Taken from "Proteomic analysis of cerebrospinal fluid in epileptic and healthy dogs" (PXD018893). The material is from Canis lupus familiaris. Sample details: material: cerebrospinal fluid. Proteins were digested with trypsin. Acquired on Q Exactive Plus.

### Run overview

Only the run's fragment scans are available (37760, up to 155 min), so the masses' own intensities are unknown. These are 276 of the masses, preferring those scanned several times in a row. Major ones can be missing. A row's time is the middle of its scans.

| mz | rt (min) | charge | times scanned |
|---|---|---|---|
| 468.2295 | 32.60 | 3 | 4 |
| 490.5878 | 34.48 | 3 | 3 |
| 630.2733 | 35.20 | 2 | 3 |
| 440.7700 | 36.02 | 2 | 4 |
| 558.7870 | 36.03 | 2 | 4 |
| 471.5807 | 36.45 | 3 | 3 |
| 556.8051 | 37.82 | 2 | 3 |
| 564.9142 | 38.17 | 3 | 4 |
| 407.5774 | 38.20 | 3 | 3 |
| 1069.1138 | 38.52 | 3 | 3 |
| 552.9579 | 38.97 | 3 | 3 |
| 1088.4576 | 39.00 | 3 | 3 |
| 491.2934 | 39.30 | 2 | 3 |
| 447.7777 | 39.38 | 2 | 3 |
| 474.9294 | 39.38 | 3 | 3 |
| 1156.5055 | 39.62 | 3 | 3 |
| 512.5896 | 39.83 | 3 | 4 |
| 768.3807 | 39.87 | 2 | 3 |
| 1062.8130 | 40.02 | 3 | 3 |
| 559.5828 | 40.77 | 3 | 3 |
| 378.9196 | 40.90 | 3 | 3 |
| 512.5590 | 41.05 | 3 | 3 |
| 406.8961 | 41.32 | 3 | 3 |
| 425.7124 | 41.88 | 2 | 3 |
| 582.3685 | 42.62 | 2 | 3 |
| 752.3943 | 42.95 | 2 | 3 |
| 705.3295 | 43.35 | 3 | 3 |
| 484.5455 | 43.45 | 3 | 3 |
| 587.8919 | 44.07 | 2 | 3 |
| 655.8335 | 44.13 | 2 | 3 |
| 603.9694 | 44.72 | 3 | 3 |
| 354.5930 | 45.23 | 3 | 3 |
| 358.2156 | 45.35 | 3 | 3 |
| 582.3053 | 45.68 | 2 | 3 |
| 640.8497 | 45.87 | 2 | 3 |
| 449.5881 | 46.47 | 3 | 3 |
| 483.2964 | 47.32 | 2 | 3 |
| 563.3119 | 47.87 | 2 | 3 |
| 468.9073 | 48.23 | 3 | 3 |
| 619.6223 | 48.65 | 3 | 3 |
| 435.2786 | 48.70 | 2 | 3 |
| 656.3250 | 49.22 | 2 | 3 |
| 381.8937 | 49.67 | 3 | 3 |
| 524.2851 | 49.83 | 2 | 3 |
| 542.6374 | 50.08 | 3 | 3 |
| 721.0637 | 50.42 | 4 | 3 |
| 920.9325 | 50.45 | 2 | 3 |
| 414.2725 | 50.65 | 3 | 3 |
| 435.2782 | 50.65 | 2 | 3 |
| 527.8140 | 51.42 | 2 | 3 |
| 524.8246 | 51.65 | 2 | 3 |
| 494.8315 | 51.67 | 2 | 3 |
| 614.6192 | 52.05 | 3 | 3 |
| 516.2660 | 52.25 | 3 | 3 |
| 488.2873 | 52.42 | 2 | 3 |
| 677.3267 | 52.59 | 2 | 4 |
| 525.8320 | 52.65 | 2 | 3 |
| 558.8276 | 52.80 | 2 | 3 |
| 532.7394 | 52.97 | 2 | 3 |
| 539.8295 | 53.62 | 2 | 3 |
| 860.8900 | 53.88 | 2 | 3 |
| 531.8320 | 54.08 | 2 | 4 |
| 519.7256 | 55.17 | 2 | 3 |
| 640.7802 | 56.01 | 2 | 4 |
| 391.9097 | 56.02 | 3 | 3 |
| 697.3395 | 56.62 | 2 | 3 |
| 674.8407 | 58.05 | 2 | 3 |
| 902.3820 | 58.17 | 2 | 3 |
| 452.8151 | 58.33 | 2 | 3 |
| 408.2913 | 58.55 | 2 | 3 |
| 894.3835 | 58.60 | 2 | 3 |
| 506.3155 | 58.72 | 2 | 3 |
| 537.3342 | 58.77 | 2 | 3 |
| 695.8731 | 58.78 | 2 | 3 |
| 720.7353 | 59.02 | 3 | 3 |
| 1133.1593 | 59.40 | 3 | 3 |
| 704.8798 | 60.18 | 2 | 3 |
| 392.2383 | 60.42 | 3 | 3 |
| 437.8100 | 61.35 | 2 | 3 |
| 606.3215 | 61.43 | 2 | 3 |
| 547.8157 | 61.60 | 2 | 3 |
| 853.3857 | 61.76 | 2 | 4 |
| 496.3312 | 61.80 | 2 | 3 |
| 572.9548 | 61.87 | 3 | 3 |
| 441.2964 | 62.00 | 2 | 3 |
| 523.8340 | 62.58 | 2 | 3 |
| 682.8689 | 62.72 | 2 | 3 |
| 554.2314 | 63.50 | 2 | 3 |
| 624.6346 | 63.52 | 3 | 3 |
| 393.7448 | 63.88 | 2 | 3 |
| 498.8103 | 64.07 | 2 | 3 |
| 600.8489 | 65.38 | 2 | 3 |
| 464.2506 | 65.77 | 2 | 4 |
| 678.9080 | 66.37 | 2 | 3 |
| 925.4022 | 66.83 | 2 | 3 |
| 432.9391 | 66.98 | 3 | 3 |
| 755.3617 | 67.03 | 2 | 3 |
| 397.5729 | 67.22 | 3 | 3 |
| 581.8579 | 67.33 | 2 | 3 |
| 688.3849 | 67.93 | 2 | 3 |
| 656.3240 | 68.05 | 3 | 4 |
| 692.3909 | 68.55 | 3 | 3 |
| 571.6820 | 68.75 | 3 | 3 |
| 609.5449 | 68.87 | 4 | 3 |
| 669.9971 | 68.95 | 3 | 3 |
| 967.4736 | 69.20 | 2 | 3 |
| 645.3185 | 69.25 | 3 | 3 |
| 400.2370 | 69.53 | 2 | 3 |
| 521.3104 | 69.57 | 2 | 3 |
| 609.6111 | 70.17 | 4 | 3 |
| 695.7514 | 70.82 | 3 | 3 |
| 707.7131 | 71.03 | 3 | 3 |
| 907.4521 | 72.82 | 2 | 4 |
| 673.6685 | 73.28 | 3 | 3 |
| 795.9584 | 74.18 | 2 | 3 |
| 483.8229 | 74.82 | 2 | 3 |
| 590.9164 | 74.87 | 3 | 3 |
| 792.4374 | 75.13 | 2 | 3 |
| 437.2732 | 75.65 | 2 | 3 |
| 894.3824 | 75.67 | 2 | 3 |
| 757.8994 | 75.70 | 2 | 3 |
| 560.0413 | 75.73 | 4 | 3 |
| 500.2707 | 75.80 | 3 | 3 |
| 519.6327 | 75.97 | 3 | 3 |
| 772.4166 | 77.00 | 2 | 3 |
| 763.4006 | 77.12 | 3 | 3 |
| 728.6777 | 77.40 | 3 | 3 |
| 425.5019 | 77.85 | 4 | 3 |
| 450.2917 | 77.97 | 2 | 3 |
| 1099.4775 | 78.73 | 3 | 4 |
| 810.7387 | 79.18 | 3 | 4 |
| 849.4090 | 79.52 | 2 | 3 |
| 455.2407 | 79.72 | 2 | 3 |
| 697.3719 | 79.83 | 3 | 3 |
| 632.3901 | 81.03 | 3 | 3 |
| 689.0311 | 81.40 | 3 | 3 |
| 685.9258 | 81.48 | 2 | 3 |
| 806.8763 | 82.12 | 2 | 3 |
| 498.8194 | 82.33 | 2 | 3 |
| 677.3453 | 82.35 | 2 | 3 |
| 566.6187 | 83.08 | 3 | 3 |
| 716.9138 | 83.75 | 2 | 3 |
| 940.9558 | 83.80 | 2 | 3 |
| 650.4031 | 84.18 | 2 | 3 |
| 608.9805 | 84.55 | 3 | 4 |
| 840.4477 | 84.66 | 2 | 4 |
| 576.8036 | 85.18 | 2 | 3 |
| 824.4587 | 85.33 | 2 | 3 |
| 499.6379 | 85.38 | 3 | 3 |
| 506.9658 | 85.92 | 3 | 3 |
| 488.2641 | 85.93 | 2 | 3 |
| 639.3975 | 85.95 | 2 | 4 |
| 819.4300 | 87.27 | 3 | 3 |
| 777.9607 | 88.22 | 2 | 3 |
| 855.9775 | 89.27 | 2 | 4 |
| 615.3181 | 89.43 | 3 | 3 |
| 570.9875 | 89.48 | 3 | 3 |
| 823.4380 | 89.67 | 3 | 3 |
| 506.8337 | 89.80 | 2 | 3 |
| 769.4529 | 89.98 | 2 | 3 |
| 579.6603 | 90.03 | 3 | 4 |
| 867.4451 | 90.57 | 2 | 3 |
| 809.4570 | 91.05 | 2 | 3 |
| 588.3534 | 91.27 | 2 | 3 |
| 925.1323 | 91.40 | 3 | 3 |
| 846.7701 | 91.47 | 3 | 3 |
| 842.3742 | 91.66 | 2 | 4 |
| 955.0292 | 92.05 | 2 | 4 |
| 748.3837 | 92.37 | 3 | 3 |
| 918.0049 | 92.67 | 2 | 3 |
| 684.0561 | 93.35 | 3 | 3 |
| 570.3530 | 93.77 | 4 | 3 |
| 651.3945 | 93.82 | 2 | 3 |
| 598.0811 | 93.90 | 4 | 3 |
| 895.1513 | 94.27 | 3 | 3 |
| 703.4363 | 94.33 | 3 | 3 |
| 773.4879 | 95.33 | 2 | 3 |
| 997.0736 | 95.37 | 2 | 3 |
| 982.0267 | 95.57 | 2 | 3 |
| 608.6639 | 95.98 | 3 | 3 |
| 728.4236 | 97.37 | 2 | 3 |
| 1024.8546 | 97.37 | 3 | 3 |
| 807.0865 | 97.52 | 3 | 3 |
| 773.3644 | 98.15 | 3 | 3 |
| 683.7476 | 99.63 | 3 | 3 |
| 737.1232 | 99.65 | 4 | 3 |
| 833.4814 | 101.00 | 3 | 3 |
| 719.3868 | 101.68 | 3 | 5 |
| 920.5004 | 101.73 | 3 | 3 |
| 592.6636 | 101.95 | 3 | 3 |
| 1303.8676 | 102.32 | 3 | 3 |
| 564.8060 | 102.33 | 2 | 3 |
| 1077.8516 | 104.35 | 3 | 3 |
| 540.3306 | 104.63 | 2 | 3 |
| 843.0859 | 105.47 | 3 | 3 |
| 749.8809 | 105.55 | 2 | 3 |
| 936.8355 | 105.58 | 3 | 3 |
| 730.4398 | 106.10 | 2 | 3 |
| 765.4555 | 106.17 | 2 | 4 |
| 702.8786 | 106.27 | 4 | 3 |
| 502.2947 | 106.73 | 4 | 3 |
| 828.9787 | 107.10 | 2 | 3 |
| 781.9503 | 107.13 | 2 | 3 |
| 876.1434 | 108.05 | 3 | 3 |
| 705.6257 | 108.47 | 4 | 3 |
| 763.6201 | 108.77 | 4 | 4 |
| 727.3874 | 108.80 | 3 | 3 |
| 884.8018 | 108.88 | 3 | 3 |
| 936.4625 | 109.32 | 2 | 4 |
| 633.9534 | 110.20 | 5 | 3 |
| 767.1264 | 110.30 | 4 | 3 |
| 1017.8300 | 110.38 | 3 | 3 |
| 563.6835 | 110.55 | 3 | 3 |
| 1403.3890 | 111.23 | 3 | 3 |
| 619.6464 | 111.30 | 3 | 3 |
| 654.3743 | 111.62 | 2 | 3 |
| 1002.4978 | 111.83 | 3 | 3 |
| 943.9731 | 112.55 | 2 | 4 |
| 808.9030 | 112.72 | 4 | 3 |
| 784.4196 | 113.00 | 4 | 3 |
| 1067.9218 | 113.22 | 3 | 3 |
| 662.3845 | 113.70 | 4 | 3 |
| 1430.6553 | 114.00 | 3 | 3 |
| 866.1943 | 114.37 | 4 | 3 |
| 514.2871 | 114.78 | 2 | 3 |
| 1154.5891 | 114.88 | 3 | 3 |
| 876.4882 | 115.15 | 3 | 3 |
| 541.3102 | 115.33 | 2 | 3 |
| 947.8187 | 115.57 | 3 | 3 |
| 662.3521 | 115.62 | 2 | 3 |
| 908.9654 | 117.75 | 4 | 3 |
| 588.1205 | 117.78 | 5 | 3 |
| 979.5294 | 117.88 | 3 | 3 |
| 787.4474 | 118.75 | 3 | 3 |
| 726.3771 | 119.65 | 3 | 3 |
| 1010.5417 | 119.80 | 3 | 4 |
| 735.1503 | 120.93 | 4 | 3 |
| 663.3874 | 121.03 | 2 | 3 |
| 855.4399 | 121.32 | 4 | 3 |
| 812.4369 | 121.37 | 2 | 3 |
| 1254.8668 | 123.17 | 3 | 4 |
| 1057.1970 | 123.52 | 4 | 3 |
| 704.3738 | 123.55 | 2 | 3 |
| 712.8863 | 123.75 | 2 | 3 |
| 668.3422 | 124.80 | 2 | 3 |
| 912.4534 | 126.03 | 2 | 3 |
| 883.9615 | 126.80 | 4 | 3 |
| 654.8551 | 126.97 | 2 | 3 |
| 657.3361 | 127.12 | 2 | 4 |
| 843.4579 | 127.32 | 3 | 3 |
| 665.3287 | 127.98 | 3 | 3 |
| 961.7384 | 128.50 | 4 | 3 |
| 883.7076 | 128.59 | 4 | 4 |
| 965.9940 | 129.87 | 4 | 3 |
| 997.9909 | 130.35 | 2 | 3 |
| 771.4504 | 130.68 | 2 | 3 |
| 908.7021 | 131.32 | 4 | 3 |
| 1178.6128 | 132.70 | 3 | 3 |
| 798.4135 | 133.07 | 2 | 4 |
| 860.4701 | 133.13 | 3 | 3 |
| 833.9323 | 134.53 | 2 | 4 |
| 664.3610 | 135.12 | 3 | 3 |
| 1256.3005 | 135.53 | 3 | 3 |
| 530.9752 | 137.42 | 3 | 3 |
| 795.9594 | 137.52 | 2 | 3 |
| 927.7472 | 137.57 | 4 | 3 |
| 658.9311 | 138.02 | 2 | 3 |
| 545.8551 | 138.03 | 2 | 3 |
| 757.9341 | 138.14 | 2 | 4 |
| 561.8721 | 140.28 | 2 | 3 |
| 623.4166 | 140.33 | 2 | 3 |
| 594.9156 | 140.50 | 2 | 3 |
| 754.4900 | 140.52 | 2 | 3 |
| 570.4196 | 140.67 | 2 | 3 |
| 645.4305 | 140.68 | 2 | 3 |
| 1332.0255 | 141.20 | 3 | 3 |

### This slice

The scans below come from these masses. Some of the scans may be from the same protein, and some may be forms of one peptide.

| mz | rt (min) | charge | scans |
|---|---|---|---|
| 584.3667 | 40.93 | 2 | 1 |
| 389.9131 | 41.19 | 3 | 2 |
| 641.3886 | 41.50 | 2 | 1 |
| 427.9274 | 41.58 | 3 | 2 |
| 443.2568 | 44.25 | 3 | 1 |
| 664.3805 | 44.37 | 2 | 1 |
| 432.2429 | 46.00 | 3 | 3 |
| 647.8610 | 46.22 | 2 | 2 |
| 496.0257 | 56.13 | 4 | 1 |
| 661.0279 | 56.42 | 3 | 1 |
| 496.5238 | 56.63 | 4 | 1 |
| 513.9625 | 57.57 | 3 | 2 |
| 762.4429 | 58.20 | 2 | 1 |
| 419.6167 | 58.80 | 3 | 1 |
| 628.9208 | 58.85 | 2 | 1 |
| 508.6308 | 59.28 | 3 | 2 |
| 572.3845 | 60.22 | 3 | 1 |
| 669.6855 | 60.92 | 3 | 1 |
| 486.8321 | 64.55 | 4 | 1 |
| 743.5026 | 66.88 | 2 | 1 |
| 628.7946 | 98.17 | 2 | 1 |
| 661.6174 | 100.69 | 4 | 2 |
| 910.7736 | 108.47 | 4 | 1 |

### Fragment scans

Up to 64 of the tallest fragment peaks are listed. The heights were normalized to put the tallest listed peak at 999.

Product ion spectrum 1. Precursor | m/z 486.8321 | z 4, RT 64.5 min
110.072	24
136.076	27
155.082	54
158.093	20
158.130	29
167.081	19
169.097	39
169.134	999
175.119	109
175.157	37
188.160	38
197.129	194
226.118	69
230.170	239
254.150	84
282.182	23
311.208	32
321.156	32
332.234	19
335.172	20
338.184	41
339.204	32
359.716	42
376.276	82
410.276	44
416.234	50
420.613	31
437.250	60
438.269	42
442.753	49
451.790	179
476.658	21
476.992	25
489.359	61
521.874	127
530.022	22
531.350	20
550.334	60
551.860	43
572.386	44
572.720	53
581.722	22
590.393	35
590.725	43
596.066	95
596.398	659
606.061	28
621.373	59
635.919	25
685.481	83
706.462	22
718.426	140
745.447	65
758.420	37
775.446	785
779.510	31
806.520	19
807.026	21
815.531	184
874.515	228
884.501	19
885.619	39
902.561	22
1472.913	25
Fragment annotation: {"376.28": "y1", "489.36": "y2", "685.48": "y4", "521.87": "y5 2+", "451.79": "b4 2+", "420.61": "b5 3+", "230.17": "tag ion"}
Ranked matches:
1) (+229.16)-TK(+229.16)VDK(+229.16)PVLK(+229.16): 0.90
Protein: Ig-like domain-containing protein (A0A8I3NT93)

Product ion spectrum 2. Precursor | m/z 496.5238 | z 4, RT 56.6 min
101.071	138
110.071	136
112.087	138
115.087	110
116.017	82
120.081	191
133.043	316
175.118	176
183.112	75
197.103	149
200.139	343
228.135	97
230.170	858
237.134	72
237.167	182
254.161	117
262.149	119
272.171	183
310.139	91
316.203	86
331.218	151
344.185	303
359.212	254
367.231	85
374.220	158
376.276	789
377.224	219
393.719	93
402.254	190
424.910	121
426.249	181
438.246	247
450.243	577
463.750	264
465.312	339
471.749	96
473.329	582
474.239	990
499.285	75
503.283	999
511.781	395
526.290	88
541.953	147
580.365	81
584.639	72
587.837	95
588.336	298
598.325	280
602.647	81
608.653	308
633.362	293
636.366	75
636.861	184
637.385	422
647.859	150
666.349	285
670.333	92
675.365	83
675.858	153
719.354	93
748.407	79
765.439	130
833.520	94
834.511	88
Fragment annotation: {"376.28": "y1", "473.33": "y2", "237.17": "y2 2+", "633.36": "y3", "471.75": "y6 2+", "598.33": "y8 2+", "647.86": "y9 2+", "503.28": "y11 3+", "359.21": "b1", "474.24": "b2", "344.19": "b4 2+", "393.72": "b5 2+", "450.24": "b10 3+", "670.33": "b4-NH3", "511.78": "b7-NH3 2+", "666.35": "b10-NH3 2+", "331.22": "a1", "254.16": "int PR", "310.14": "int PPD", "112.09": "Imm-R-NH3", "133.04": "Imm-C(cam)", "230.17": "tag ion"}
Ranked matches:
1) (+229.16)-EN(+0.98)GRVPRPPDC(+57.02)PK(+229.16) picked at isotope +2: 0.90
Protein: Ig-like domain-containing protein (A0A8I3NT93)

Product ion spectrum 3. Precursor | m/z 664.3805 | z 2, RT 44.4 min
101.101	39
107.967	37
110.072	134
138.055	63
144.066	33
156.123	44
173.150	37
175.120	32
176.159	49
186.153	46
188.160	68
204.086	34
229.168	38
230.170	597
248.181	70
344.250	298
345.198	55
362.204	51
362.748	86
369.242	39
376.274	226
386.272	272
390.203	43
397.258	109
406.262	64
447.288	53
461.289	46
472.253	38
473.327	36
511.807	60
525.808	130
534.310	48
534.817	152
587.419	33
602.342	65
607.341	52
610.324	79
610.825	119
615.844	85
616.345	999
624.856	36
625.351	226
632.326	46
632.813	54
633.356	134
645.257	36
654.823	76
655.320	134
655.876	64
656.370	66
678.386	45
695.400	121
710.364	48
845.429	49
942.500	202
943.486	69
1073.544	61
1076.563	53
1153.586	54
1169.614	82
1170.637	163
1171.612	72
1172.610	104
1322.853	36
Fragment annotation: {"376.27": "y1", "473.33": "y2", "633.36": "y3", "845.43": "y5", "386.27": "b1", "695.40": "b4", "230.17": "tag ion"}
Ranked matches:
1) (+229.16)-RPPDC(+57.02)PK(+229.16): 0.98
Protein: Ig-like domain-containing protein (A0A8I3NT93)

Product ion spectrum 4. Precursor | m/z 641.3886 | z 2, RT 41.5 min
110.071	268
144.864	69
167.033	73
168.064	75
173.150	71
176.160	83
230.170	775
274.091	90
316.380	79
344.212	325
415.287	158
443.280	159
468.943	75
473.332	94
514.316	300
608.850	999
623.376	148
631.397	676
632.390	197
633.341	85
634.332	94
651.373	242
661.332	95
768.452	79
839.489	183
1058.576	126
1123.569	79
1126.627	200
Fragment annotation: {"631.40": "y4", "768.45": "y5", "839.49": "y6", "344.21": "b1", "443.28": "b2", "514.32": "b3", "651.37": "b4", "415.29": "a2", "623.38": "a4", "110.07": "Imm-H", "230.17": "tag ion"}
Ranked matches:
1) (+229.16)-NVAHPASK(+229.16): 0.98
Protein: Ig-like domain-containing protein (A0A8I3NT93)

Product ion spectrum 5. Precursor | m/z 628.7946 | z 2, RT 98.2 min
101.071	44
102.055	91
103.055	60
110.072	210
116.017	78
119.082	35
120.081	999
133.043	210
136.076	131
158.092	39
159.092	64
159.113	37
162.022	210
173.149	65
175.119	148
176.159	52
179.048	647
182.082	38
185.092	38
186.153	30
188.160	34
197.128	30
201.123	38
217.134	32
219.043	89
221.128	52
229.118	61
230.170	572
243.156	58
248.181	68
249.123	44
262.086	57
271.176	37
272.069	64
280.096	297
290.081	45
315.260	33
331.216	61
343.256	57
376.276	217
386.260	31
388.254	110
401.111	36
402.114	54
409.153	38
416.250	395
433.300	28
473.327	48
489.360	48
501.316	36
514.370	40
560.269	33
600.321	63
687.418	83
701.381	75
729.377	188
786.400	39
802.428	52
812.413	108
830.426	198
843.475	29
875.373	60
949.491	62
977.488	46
Fragment annotation: {"179.05": "y1", "280.10": "y2", "416.25": "b1", "729.38": "b4", "830.43": "b5", "977.49": "b6", "262.09": "y2-H2O", "409.15": "y3-H2O", "812.41": "b5-H2O", "388.25": "a1", "701.38": "a4", "802.43": "a5", "185.09": "int PS", "221.13": "int TF-CO", "249.12": "int TF", "102.06": "Imm-E", "120.08": "Imm-F", "133.04": "Imm-C(cam)", "159.09": "Imm-W", "230.17": "tag ion"}
Ranked matches:
1) (+229.16)-WPSETFTC(+57.02): 0.98
Protein: Ig-like domain-containing protein (A0A8I3NT93)

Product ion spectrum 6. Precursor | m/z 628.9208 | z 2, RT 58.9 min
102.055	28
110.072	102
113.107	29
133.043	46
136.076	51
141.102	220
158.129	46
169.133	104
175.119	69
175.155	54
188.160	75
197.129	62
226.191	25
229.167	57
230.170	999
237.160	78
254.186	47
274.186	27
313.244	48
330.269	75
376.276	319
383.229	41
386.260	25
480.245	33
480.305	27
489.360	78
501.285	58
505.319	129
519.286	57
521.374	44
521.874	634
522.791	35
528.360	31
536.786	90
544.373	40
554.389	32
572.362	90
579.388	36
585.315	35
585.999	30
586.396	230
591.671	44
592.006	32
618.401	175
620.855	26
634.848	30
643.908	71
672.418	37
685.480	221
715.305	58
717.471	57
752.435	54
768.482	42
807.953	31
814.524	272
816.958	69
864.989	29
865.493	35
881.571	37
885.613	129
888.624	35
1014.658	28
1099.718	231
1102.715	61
Compared with scan 1, this peptide measures about 687.47 Da lighter. The peaks in common include scan 1's y1, y2, y4 and y5 2+.
Fragment annotation: {"376.28": "y1", "489.36": "y2", "685.48": "y4", "521.87": "y5 2+", "579.39": "y6 2+", "572.36": "b3", "768.48": "b5", "881.57": "b6", "554.39": "int K(+229.16)PV", "230.17": "tag ion"}
Ranked matches:
1) VDK(+229.16)PVLK(+229.16): 0.95
Protein: Ig-like domain-containing protein (A0A8I3NT93)

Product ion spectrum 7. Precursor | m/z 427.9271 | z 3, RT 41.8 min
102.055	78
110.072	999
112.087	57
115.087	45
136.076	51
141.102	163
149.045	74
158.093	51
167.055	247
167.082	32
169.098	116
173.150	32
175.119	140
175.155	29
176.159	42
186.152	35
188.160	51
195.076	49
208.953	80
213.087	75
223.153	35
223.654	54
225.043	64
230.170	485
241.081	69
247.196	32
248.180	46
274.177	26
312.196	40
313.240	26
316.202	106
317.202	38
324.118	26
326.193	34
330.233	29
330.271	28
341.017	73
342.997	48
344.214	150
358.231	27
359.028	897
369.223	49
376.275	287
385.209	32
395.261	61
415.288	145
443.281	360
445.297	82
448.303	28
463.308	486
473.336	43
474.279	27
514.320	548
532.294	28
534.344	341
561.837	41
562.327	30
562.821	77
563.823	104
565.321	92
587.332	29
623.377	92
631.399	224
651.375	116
Same neutral mass as scan 4, at another charge and at about the same time. The peaks in common include that scan's b1, b2, b3, b4 and y4.
Fragment annotation: {"376.28": "y1", "463.31": "y2", "534.34": "y3", "631.40": "y4", "316.20": "y4 2+", "344.21": "b1", "443.28": "b2", "514.32": "b3", "651.38": "b4", "326.19": "b4 2+", "445.30": "y2-H2O", "223.15": "y2-H2O 2+", "415.29": "a2", "141.10": "int PA-CO", "169.10": "int PA", "110.07": "Imm-H", "230.17": "tag ion"}
Ranked matches:
1) (+229.16)-NVAHPASK(+229.16): 0.99
Protein: Ig-like domain-containing protein (A0A8I3NT93)

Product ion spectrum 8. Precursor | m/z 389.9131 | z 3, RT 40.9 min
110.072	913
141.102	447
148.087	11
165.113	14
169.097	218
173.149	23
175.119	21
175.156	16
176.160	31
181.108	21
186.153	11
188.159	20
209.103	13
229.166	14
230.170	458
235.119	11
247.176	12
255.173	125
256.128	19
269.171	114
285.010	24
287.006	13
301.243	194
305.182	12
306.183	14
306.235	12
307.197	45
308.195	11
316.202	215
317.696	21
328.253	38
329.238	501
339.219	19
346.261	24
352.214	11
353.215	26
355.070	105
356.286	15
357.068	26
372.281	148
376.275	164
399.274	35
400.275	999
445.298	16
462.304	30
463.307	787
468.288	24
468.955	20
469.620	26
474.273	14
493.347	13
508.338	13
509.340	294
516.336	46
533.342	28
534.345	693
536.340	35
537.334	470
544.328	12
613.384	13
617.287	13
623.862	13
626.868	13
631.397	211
Against scan 7, this peptide measures about 114.04 Da lighter. Shared peaks include that scan's y1, y2, y3, y4 and y4 2+. Shifted by that mass, divided by the ion's charge: that scan's b2 to 329.24 (b1 here), b3 to 400.28 (b2 here), b4 to 537.33 (b3 here), b4 2+ to 269.17 (b3 2+ here).
Fragment annotation: {"376.28": "y1", "463.31": "y2", "534.35": "y3", "631.40": "y4", "316.20": "y4 2+", "329.24": "b1", "400.28": "b2", "537.33": "b3", "269.17": "b3 2+", "317.70": "b4 2+", "353.22": "b5 2+", "445.30": "y2-H2O", "516.34": "y3-H2O", "613.38": "y4-H2O", "307.20": "y4-H2O 2+", "301.24": "a1", "372.28": "a2", "509.34": "a3", "141.10": "int PA-CO", "169.10": "int PA", "181.11": "int AH-CO", "209.10": "int AH", "235.12": "int HP", "256.13": "int PAS", "110.07": "Imm-H", "230.17": "tag ion"}
Ranked matches:
1) (+229.16)-VAHPASK(+229.16): 0.99
Protein: Ig-like domain-containing protein (A0A8I3NT93)

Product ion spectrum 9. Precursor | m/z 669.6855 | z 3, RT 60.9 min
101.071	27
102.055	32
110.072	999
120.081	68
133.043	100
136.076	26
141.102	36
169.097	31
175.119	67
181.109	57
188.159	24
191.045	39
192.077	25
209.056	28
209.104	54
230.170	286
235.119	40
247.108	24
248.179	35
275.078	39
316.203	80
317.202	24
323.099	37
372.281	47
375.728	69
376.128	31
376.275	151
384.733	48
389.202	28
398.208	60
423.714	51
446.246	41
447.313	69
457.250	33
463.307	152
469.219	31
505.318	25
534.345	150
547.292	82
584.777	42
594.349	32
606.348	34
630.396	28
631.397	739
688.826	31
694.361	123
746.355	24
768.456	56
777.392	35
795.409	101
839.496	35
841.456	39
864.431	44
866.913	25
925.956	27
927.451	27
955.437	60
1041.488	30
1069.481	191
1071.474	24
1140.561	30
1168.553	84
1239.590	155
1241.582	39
Compared with scan 4, the neutral mass is about 725.27 Da heavier. Recurring here: scan 4's y4, y5 and y6. Moved by the same mass: that scan's b1 to 1069.48 (b7 here), b2 to 1168.55 (b8 here), b3 to 1239.59 (b9 here).
Fragment annotation: {"376.28": "y1", "463.31": "y2", "534.35": "y3", "631.40": "y4", "316.20": "y4 2+", "768.46": "y5", "384.73": "y5 2+", "839.50": "y6", "317.20": "b1", "446.25": "b2", "547.29": "b3", "694.36": "b4", "795.41": "b5", "955.44": "b6", "1069.48": "b7", "1168.55": "b8", "1239.59": "b9", "688.83": "b10 2+", "375.73": "y5-H2O 2+", "777.39": "b5-H2O", "1041.49": "a7", "1140.56": "a8", "141.10": "int PA-CO", "169.10": "int PA", "181.11": "int AH-CO", "209.10": "int AH", "235.12": "int HP", "275.08": "int C(+57.02)N", "376.13": "int TC(+57.02)N", "102.06": "Imm-E", "110.07": "Imm-H", "120.08": "Imm-F", "133.04": "Imm-C(cam)", "230.17": "tag ion"}
Ranked matches:
1) (+229.16)-SETFTC(+57.02)NVAHPASK(+229.16): 0.99
Protein: Ig-like domain-containing protein (A0A8I3NT93)

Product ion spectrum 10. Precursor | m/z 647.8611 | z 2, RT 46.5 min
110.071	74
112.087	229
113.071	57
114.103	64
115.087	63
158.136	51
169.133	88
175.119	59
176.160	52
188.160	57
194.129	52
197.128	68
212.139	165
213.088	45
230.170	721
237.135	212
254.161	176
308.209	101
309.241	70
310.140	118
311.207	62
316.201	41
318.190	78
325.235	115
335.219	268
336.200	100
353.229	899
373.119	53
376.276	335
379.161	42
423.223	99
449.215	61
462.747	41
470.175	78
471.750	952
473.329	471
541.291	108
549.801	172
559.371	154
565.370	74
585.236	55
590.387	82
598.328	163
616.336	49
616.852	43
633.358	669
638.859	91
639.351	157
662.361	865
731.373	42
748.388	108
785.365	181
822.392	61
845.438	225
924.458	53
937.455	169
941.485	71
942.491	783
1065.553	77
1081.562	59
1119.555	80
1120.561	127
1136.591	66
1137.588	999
Compared with scan 3, this peptide measures about 33.04 Da lighter. Recurring here: that scan's y1, y2, y3 and y5. Shifted by that mass: scan 3's b1 to 353.23 (b3 here), b4 to 662.36 (b6 here).
Fragment annotation: {"376.28": "y1", "473.33": "y2", "633.36": "y3", "748.39": "y4", "845.44": "y5", "423.22": "y5 2+", "942.49": "y6", "471.75": "y6 2+", "549.80": "y7 2+", "598.33": "y8 2+", "197.13": "b2", "353.23": "b3", "662.36": "b6", "822.39": "b7", "616.34": "y3-NH3", "462.75": "y6-H2O 2+", "1081.56": "y7-NH3", "541.29": "y7-NH3 2+", "335.22": "b3-H2O", "336.20": "b3-NH3", "169.13": "a2", "325.24": "a3", "638.86": "prec-H2O 2+", "639.35": "prec-NH3 2+", "213.09": "int PD", "254.16": "int PR", "310.14": "int PPD", "373.12": "int PDC(+57.02)", "112.09": "Imm-R-NH3", "230.17": "tag ion"}
Ranked matches:
1) VPRPPDC(+57.02)PK(+229.16): 0.99
Protein: Ig-like domain-containing protein (A0A8I3NT93)

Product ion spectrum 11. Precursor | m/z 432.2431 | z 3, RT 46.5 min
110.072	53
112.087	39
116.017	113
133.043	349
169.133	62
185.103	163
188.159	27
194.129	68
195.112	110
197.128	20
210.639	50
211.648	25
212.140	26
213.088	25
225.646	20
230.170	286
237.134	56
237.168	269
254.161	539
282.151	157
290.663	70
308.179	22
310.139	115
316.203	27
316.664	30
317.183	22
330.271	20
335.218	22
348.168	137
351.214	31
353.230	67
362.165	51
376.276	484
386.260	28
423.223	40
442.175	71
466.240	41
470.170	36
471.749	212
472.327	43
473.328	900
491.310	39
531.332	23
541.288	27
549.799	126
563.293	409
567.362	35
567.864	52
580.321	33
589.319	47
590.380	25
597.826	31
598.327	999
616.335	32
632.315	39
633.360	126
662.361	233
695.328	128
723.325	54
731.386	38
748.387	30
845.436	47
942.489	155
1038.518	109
Same neutral mass as scan 10, in a different charge state and at about the same time. Recurring here: scan 10's y3, y4, y5, y5 2+, y6, y6 2+, y7 2+ and y8 2+.
Fragment annotation: {"376.28": "y1", "473.33": "y2", "237.17": "y2 2+", "633.36": "y3", "317.18": "y3 2+", "748.39": "y4", "845.44": "y5", "423.22": "y5 2+", "942.49": "y6", "471.75": "y6 2+", "549.80": "y7 2+", "598.33": "y8 2+", "197.13": "b2", "353.23": "b3", "225.65": "b4 2+", "662.36": "b6", "616.34": "y3-NH3", "541.29": "y7-NH3 2+", "589.32": "y8-H2O 2+", "335.22": "b3-H2O", "169.13": "a2", "195.11": "int PP", "213.09": "int PD", "254.16": "int PR", "310.14": "int PPD", "351.21": "int PRP", "466.24": "int RPPD", "470.17": "int PPDC(+57.02)", "563.29": "int PRPPD", "723.33": "int PRPPDC(+57.02)", "112.09": "Imm-R-NH3", "133.04": "Imm-C(cam)", "230.17": "tag ion"}
Ranked matches:
1) VPRPPDC(+57.02)PK(+229.16): 0.99
Protein: Ig-like domain-containing protein (A0A8I3NT93)

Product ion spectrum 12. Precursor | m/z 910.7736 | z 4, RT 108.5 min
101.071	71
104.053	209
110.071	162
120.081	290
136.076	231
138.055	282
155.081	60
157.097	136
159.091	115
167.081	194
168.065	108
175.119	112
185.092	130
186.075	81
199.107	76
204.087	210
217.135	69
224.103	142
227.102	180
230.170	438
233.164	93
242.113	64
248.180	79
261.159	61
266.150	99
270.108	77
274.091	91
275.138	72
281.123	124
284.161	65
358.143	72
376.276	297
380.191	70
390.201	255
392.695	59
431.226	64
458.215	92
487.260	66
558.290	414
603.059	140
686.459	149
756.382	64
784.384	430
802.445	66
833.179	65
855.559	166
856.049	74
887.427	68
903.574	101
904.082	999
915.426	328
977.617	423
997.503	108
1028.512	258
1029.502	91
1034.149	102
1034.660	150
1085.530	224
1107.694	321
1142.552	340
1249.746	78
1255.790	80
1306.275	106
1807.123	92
Fragment annotation: {"175.12": "y1", "686.46": "y6", "1255.79": "y9", "855.56": "y11 2+", "904.08": "y12 2+", "603.06": "y12 3+", "977.62": "y13 2+", "1034.15": "y14 2+", "1107.69": "y15 2+", "833.18": "y18 3+", "1306.28": "y20 2+", "390.20": "b1", "487.26": "b2", "558.29": "b3", "784.38": "b5", "915.43": "b6", "1028.51": "b7", "1085.53": "b8", "1142.55": "b9", "887.43": "a6", "155.08": "int GP", "157.10": "int PS-CO", "167.08": "int PS-H2O", "185.09": "int PS", "199.11": "int PE-CO", "224.10": "int GPS-H2O", "227.10": "int PE", "233.16": "int FI-CO", "242.11": "int GPS", "261.16": "int FI", "266.15": "int PAP", "284.16": "int PSV", "358.14": "int PEM", "431.23": "int PSVF", "104.05": "Imm-M", "120.08": "Imm-F", "230.17": "tag ion", "1034.66": "y14 2+ M+1"}
Ranked matches:
1) (+229.16)-C(+57.02)PAPEMLGGPSVFIFPPK(+229.16)PK(+229.16)DTLLIAR picked at isotope +1: 0.99
Protein: Ig-like domain-containing protein (A0A8I3NT93)

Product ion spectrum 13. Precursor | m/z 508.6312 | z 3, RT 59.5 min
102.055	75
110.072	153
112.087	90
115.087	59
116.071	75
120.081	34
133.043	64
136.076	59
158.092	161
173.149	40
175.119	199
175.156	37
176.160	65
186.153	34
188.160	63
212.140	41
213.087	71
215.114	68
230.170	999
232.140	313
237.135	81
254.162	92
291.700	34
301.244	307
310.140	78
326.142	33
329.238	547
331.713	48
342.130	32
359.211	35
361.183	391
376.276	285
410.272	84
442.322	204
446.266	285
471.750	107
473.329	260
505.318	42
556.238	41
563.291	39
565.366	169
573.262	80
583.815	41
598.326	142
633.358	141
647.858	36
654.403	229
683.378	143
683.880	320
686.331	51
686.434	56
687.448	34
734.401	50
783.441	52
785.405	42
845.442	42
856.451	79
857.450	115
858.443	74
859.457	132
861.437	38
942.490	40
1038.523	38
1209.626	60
Relative to scan 10, the neutral mass is about 229.16 Da heavier. Shared peaks include scan 10's y1, y2, y3, y5, y6, y6 2+ and y8 2+.
Fragment annotation: {"376.28": "y1", "473.33": "y2", "633.36": "y3", "845.44": "y5", "942.49": "y6", "471.75": "y6 2+", "598.33": "y8 2+", "329.24": "b1", "291.70": "b3 2+", "446.27": "b6 2+", "565.37": "b3-NH3", "331.71": "b4-NH3 2+", "301.24": "a1", "310.14": "int PPD", "563.29": "int PRPPD", "112.09": "Imm-R-NH3", "133.04": "Imm-C(cam)", "230.17": "tag ion"}
Ranked matches:
1) (+229.16)-VPRPPDC(+57.02)PK(+229.16): 0.99
Protein: Ig-like domain-containing protein (A0A8I3NT93)

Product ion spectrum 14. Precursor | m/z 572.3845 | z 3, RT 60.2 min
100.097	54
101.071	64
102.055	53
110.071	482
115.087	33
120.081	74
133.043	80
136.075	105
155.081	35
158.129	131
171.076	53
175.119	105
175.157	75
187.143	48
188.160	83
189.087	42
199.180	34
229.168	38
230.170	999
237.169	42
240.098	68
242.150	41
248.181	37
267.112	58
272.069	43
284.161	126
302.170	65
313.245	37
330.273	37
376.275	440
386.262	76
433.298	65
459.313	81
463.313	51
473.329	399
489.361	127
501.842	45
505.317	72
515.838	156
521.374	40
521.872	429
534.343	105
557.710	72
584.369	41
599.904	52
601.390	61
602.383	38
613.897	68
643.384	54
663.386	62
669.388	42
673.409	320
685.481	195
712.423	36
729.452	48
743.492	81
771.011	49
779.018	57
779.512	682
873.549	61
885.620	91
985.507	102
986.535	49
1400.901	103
Compared with scan 1, the neutral mass is about 229.17 Da lighter. Shared peaks include that scan's y1, y2, y4 and y5 2+.
Fragment annotation: {"376.28": "y1", "489.36": "y2", "685.48": "y4", "521.87": "y5 2+", "459.31": "b2", "673.41": "b4", "515.84": "b5 2+", "613.90": "b7 2+", "230.17": "tag ion"}
Ranked matches:
1) TK(+229.16)VDK(+229.16)PVLK(+229.16): 0.99
Protein: Ig-like domain-containing protein (A0A8I3NT93)

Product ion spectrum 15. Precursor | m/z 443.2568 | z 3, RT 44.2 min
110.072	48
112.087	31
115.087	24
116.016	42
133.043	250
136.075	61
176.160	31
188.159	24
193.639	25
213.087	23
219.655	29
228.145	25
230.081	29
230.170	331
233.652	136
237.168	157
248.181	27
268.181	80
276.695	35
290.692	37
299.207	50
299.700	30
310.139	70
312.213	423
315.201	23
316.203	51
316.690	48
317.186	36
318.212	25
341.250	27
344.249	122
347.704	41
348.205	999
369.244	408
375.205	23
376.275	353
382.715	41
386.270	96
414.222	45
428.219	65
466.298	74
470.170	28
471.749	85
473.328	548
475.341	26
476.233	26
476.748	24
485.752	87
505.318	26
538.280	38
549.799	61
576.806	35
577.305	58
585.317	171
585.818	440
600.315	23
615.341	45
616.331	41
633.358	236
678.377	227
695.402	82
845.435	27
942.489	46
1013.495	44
The same neutral mass as scan 3, at another charge and at about the same time. The peaks in common include scan 3's b1, b4, y1, y2, y3 and y5.
Fragment annotation: {"376.28": "y1", "473.33": "y2", "237.17": "y2 2+", "633.36": "y3", "317.19": "y3 2+", "845.44": "y5", "942.49": "y6", "471.75": "y6 2+", "386.27": "b1", "193.64": "b1 2+", "290.69": "b3 2+", "695.40": "b4", "348.21": "b4 2+", "428.22": "b5 2+", "476.75": "b6 2+", "616.33": "y3-NH3", "414.22": "y5-H2O 2+", "466.30": "b2-NH3", "233.65": "b2-NH3 2+", "678.38": "b4-NH3", "213.09": "int PD", "310.14": "int PPD", "470.17": "int PPDC(+57.02)", "112.09": "Imm-R-NH3", "133.04": "Imm-C(cam)", "230.17": "tag ion"}
Ranked matches:
1) (+229.16)-RPPDC(+57.02)PK(+229.16): 0.98
Protein: Ig-like domain-containing protein (A0A8I3NT93)

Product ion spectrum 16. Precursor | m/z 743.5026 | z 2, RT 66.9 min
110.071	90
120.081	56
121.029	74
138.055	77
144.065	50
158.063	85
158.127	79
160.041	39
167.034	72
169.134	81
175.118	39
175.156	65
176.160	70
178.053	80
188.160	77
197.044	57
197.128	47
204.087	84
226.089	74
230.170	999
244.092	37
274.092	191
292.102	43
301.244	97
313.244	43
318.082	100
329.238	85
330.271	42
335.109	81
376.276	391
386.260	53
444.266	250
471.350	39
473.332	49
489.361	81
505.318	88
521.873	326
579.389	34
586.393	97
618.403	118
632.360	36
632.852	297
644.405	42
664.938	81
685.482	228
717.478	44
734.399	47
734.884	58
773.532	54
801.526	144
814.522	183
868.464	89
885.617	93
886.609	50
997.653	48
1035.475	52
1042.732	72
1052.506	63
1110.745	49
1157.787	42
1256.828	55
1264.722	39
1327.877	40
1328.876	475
Relative to scan 6, this peptide measures about 229.16 Da heavier. The peaks in common include that scan's y1, y2, y4, y5 2+ and y6 2+. Shifted by that mass: scan 6's b3 to 801.53, b5 to 997.65, b6 to 1110.75.
Fragment annotation: {"376.28": "y1", "489.36": "y2", "685.48": "y4", "1042.73": "y5", "521.87": "y5 2+", "1157.79": "y6", "579.39": "y6 2+", "329.24": "b1", "444.27": "b2", "801.53": "b3", "997.65": "b5", "1110.75": "b6", "471.35": "y2-H2O", "301.24": "a1", "773.53": "a3", "230.17": "tag ion"}
Ranked matches:
1) (+229.16)-VDK(+229.16)PVLK(+229.16): 0.98
Protein: Ig-like domain-containing protein (A0A8I3NT93)

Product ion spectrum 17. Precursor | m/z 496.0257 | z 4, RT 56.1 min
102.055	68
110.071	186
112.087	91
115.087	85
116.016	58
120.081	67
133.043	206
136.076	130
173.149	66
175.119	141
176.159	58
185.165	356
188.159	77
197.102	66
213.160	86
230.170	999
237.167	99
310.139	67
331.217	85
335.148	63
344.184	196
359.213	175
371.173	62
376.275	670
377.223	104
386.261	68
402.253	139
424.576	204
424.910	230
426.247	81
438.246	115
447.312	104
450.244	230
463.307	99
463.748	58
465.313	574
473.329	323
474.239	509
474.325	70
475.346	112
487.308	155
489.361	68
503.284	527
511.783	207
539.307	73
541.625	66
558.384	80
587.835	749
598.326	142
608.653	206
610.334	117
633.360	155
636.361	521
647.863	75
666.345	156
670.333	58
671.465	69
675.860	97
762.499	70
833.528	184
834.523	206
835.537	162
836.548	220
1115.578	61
Against scan 13, the neutral mass is about 457.20 Da heavier. The peaks in common include scan 13's y1, y2, y3 and y8 2+.
Fragment annotation: {"376.28": "y1", "473.33": "y2", "237.17": "y2 2+", "633.36": "y3", "598.33": "y8 2+", "647.86": "y9 2+", "503.28": "y11 3+", "541.63": "y12 3+", "359.21": "b1", "474.24": "b2", "344.18": "b4 2+", "450.24": "b10 3+", "670.33": "b4-NH3", "511.78": "b7-NH3 2+", "666.35": "b10-NH3 2+", "331.22": "a1", "310.14": "int PPD", "102.06": "Imm-E", "112.09": "Imm-R-NH3", "133.04": "Imm-C(cam)", "230.17": "tag ion"}
Ranked matches:
1) (+229.16)-EN(+0.98)GRVPRPPDC(+57.02)PK(+229.16): 0.90
Protein: Ig-like domain-containing protein (A0A8I3NT93)

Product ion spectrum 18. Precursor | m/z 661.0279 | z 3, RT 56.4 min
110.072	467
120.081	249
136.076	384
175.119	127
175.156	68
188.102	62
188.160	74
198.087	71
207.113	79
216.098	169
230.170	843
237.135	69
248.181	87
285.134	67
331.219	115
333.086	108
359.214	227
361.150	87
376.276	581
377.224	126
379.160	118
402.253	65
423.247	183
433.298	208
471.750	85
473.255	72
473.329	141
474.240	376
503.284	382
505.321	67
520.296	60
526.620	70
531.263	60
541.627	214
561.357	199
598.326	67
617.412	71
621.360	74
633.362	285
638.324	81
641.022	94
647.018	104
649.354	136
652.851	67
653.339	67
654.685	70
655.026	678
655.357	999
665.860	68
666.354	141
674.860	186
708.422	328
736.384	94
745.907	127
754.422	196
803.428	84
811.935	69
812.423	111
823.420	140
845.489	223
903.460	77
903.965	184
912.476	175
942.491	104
The same neutral mass as scan 17, at another charge and at about the same time. Recurring here: that scan's b1, b2, y1, y2, y3, y8 2+, y11 3+ and y12 3+.
Fragment annotation: {"376.28": "y1", "473.33": "y2", "633.36": "y3", "942.49": "y6", "471.75": "y6 2+", "598.33": "y8 2+", "754.42": "y11 2+", "503.28": "y11 3+", "811.94": "y12 2+", "541.63": "y12 3+", "359.21": "b1", "474.24": "b2", "531.26": "b3", "520.30": "b7 2+", "674.86": "b10 2+", "745.91": "y11-NH3 2+", "803.43": "y12-NH3 2+", "665.86": "b10-H2O 2+", "666.35": "b10-NH3 2+", "331.22": "a1", "655.03": "prec-H2O 3+", "655.36": "prec-NH3 3+", "230.17": "tag ion"}
Ranked matches:
1) (+229.16)-EN(+0.98)GRVPRPPDC(+57.02)PK(+229.16): 0.99
Protein: Ig-like domain-containing protein (A0A8I3NT93)

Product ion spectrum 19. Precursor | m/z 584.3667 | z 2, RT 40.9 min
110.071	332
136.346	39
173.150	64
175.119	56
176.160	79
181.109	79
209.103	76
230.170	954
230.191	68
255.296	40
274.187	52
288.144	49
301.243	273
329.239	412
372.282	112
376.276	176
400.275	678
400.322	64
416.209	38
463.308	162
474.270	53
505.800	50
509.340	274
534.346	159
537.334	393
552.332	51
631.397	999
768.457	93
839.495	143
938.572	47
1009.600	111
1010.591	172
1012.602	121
Same neutral mass as scan 8, in a different charge state and at about the same time. The peaks in common include scan 8's b1, b2, b3, y1, y2, y3 and y4.
Fragment annotation: {"376.28": "y1", "463.31": "y2", "534.35": "y3", "631.40": "y4", "768.46": "y5", "839.50": "y6", "329.24": "b1", "400.28": "b2", "537.33": "b3", "301.24": "a1", "372.28": "a2", "509.34": "a3", "181.11": "int AH-CO", "209.10": "int AH", "110.07": "Imm-H", "230.17": "tag ion"}
Ranked matches:
1) (+229.16)-VAHPASK(+229.16): 0.99
Protein: Ig-like domain-containing protein (A0A8I3NT93)

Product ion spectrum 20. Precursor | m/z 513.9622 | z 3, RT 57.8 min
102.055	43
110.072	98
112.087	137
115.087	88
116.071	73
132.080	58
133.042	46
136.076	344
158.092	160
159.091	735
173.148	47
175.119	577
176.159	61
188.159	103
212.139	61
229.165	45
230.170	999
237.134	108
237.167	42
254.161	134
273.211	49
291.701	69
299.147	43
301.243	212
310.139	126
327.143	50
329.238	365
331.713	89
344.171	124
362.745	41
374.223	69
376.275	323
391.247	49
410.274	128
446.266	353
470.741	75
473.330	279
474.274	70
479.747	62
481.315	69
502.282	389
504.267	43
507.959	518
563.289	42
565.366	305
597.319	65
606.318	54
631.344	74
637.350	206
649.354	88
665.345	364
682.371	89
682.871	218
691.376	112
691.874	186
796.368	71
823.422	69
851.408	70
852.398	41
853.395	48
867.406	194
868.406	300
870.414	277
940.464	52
Fragment annotation: none made
Ranked matches: unidentified

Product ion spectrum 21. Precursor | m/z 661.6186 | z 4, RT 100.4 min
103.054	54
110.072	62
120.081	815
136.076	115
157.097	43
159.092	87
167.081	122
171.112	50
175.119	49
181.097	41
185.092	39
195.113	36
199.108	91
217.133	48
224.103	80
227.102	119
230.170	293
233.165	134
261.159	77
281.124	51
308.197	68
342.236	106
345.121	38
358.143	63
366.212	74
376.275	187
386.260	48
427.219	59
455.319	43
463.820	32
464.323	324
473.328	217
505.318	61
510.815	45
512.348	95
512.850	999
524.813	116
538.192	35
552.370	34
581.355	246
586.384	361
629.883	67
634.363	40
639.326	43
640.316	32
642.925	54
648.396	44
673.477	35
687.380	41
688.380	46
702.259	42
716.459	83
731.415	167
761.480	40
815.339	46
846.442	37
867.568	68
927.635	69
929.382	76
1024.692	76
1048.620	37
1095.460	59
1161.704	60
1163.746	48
Fragment annotation: {"376.28": "y1", "473.33": "y2", "927.64": "y4", "464.32": "y4 2+", "1024.69": "y5", "512.85": "y5 2+", "342.24": "y5 3+", "586.38": "y6 2+", "642.93": "y7 2+", "716.46": "y8 2+", "345.12": "b3", "702.26": "b6", "815.34": "b7", "929.38": "b9", "455.32": "y2-H2O", "1095.46": "b11-H2O", "157.10": "int P(+15.99)A-CO", "171.11": "int LG", "185.09": "int P(+15.99)A", "195.11": "int PP", "199.11": "int PE-CO", "227.10": "int PE", "233.17": "int FI-CO", "261.16": "int FI", "358.14": "int PEM", "552.37": "int PPK(+229.16)", "120.08": "Imm-F", "230.17": "tag ion"}
Ranked matches:
1) C(+57.02)P(+15.99)APEMLGGPSVFIFPPK(+229.16)PK(+229.16): 0.55
2) C(+57.02)PAPEM(+15.99)LGGPSVFIFPPK(+229.16)PK(+229.16): 0.35
3) C(+57.02)PAP(+15.99)EMLGGPSVFIFPPK(+229.16)PK(+229.16): 0.05
These differ only in where the modification sits.
Protein: Ig-like domain-containing protein (A0A8I3NT93)

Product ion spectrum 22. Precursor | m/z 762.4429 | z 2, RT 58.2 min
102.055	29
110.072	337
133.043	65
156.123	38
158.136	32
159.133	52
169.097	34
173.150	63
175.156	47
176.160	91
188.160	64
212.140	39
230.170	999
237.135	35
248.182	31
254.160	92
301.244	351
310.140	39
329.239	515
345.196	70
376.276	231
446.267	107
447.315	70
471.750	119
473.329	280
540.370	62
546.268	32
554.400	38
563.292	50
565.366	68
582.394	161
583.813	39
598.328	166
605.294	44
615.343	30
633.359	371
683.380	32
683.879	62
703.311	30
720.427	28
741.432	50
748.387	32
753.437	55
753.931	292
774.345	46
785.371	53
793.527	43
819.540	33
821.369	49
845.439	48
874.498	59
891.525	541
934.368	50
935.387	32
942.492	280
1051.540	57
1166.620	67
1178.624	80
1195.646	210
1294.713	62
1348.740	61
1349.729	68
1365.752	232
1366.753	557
Same neutral mass as scan 13, in a different charge state. Recurring here: that scan's b6 2+, y1, y2, y3, y5, y6, y6 2+ and y8 2+.
Fragment annotation: {"376.28": "y1", "473.33": "y2", "633.36": "y3", "748.39": "y4", "845.44": "y5", "942.49": "y6", "471.75": "y6 2+", "1195.65": "y8", "598.33": "y8 2+", "329.24": "b1", "582.39": "b3", "891.53": "b6", "446.27": "b6 2+", "1178.62": "y8-NH3", "565.37": "b3-NH3", "874.50": "b6-NH3", "301.24": "a1", "554.40": "a3", "753.44": "prec-H2O 2+", "753.93": "prec-NH3 2+", "254.16": "int PR", "310.14": "int PPD", "563.29": "int PRPPD", "133.04": "Imm-C(cam)", "230.17": "tag ion"}
Ranked matches:
1) (+229.16)-VPRPPDC(+57.02)PK(+229.16): 0.99
Protein: Ig-like domain-containing protein (A0A8I3NT93)

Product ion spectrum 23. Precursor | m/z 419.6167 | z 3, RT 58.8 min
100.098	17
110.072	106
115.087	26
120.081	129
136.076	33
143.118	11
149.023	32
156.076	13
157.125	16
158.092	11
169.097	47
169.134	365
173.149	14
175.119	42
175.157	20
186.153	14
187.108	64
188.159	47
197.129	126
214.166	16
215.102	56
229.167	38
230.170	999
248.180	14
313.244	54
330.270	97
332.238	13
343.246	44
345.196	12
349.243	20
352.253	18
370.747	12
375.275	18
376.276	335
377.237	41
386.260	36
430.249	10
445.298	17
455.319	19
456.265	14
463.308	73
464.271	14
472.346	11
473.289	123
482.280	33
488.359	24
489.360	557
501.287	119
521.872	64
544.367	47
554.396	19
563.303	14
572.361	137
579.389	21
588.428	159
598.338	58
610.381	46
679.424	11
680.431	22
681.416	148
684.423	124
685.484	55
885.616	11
The same neutral mass as scan 6, at another charge and at about the same time. Recurring here: that scan's b3, y1, y2, y4, y5 2+ and y6 2+.
Fragment annotation: {"376.28": "y1", "489.36": "y2", "588.43": "y3", "685.48": "y4", "343.25": "y4 2+", "229.17": "y4 3+", "521.87": "y5 2+", "579.39": "y6 2+", "215.10": "b2", "572.36": "b3", "187.11": "a2", "544.37": "a3", "230.17": "tag ion"}
Ranked matches:
1) VDK(+229.16)PVLK(+229.16): 0.99
Protein: Ig-like domain-containing protein (A0A8I3NT93)

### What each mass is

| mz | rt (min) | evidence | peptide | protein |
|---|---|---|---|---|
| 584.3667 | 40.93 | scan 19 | (+229.16)-VAHPASK(+229.16) | Ig-like domain-containing protein (A0A8I3NT93) |
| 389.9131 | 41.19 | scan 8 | (+229.16)-VAHPASK(+229.16) | Ig-like domain-containing protein (A0A8I3NT93) |
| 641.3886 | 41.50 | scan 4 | (+229.16)-NVAHPASK(+229.16) | Ig-like domain-containing protein (A0A8I3NT93) |
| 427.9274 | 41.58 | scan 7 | (+229.16)-NVAHPASK(+229.16) | Ig-like domain-containing protein (A0A8I3NT93) |
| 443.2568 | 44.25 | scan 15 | (+229.16)-RPPDC(+57.02)PK(+229.16) | Ig-like domain-containing protein (A0A8I3NT93) |
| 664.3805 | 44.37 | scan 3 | (+229.16)-RPPDC(+57.02)PK(+229.16) | Ig-like domain-containing protein (A0A8I3NT93) |
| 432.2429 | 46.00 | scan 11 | VPRPPDC(+57.02)PK(+229.16) | Ig-like domain-containing protein (A0A8I3NT93) |
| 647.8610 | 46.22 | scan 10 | VPRPPDC(+57.02)PK(+229.16) | Ig-like domain-containing protein (A0A8I3NT93) |
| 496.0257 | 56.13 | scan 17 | (+229.16)-EN(+0.98)GRVPRPPDC(+57.02)PK(+229.16) | Ig-like domain-containing protein (A0A8I3NT93) |
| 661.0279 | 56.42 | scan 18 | (+229.16)-EN(+0.98)GRVPRPPDC(+57.02)PK(+229.16) | Ig-like domain-containing protein (A0A8I3NT93) |
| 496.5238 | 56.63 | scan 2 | (+229.16)-EN(+0.98)GRVPRPPDC(+57.02)PK(+229.16) picked at isotope +2 | Ig-like domain-containing protein (A0A8I3NT93) |
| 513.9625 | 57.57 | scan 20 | not assigned | - |
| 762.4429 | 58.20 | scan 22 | (+229.16)-VPRPPDC(+57.02)PK(+229.16) | Ig-like domain-containing protein (A0A8I3NT93) |
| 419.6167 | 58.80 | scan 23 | VDK(+229.16)PVLK(+229.16) | Ig-like domain-containing protein (A0A8I3NT93) |
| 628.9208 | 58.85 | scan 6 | VDK(+229.16)PVLK(+229.16) | Ig-like domain-containing protein (A0A8I3NT93) |
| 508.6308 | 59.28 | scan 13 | (+229.16)-VPRPPDC(+57.02)PK(+229.16) | Ig-like domain-containing protein (A0A8I3NT93) |
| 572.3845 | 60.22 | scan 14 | TK(+229.16)VDK(+229.16)PVLK(+229.16) | Ig-like domain-containing protein (A0A8I3NT93) |
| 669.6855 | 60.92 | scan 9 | (+229.16)-SETFTC(+57.02)NVAHPASK(+229.16) | Ig-like domain-containing protein (A0A8I3NT93) |
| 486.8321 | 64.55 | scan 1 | (+229.16)-TK(+229.16)VDK(+229.16)PVLK(+229.16) | Ig-like domain-containing protein (A0A8I3NT93) |
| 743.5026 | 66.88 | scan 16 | (+229.16)-VDK(+229.16)PVLK(+229.16) | Ig-like domain-containing protein (A0A8I3NT93) |
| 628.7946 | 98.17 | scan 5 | (+229.16)-WPSETFTC(+57.02) | Ig-like domain-containing protein (A0A8I3NT93) |
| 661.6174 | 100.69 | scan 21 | C(+57.02)P(+15.99)APEMLGGPSVFIFPPK(+229.16)PK(+229.16) (site uncertain) | Ig-like domain-containing protein (A0A8I3NT93) |
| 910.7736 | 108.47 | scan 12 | (+229.16)-C(+57.02)PAPEMLGGPSVFIFPPK(+229.16)PK(+229.16)DTLLIAR picked at isotope +1 | Ig-like domain-containing protein (A0A8I3NT93) |

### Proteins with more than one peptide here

- Scans 1, 2, 3, 4, 5, 6, 7, 8, 9, 10, 11, 12, 13, 14, 15, 16, 17, 18, 19, 21, 22 and 23: 11 peptides of Ig-like domain-containing protein (A0A8I3NT93). These scans cover residues 207-231 and 233-272 of its 466 residues.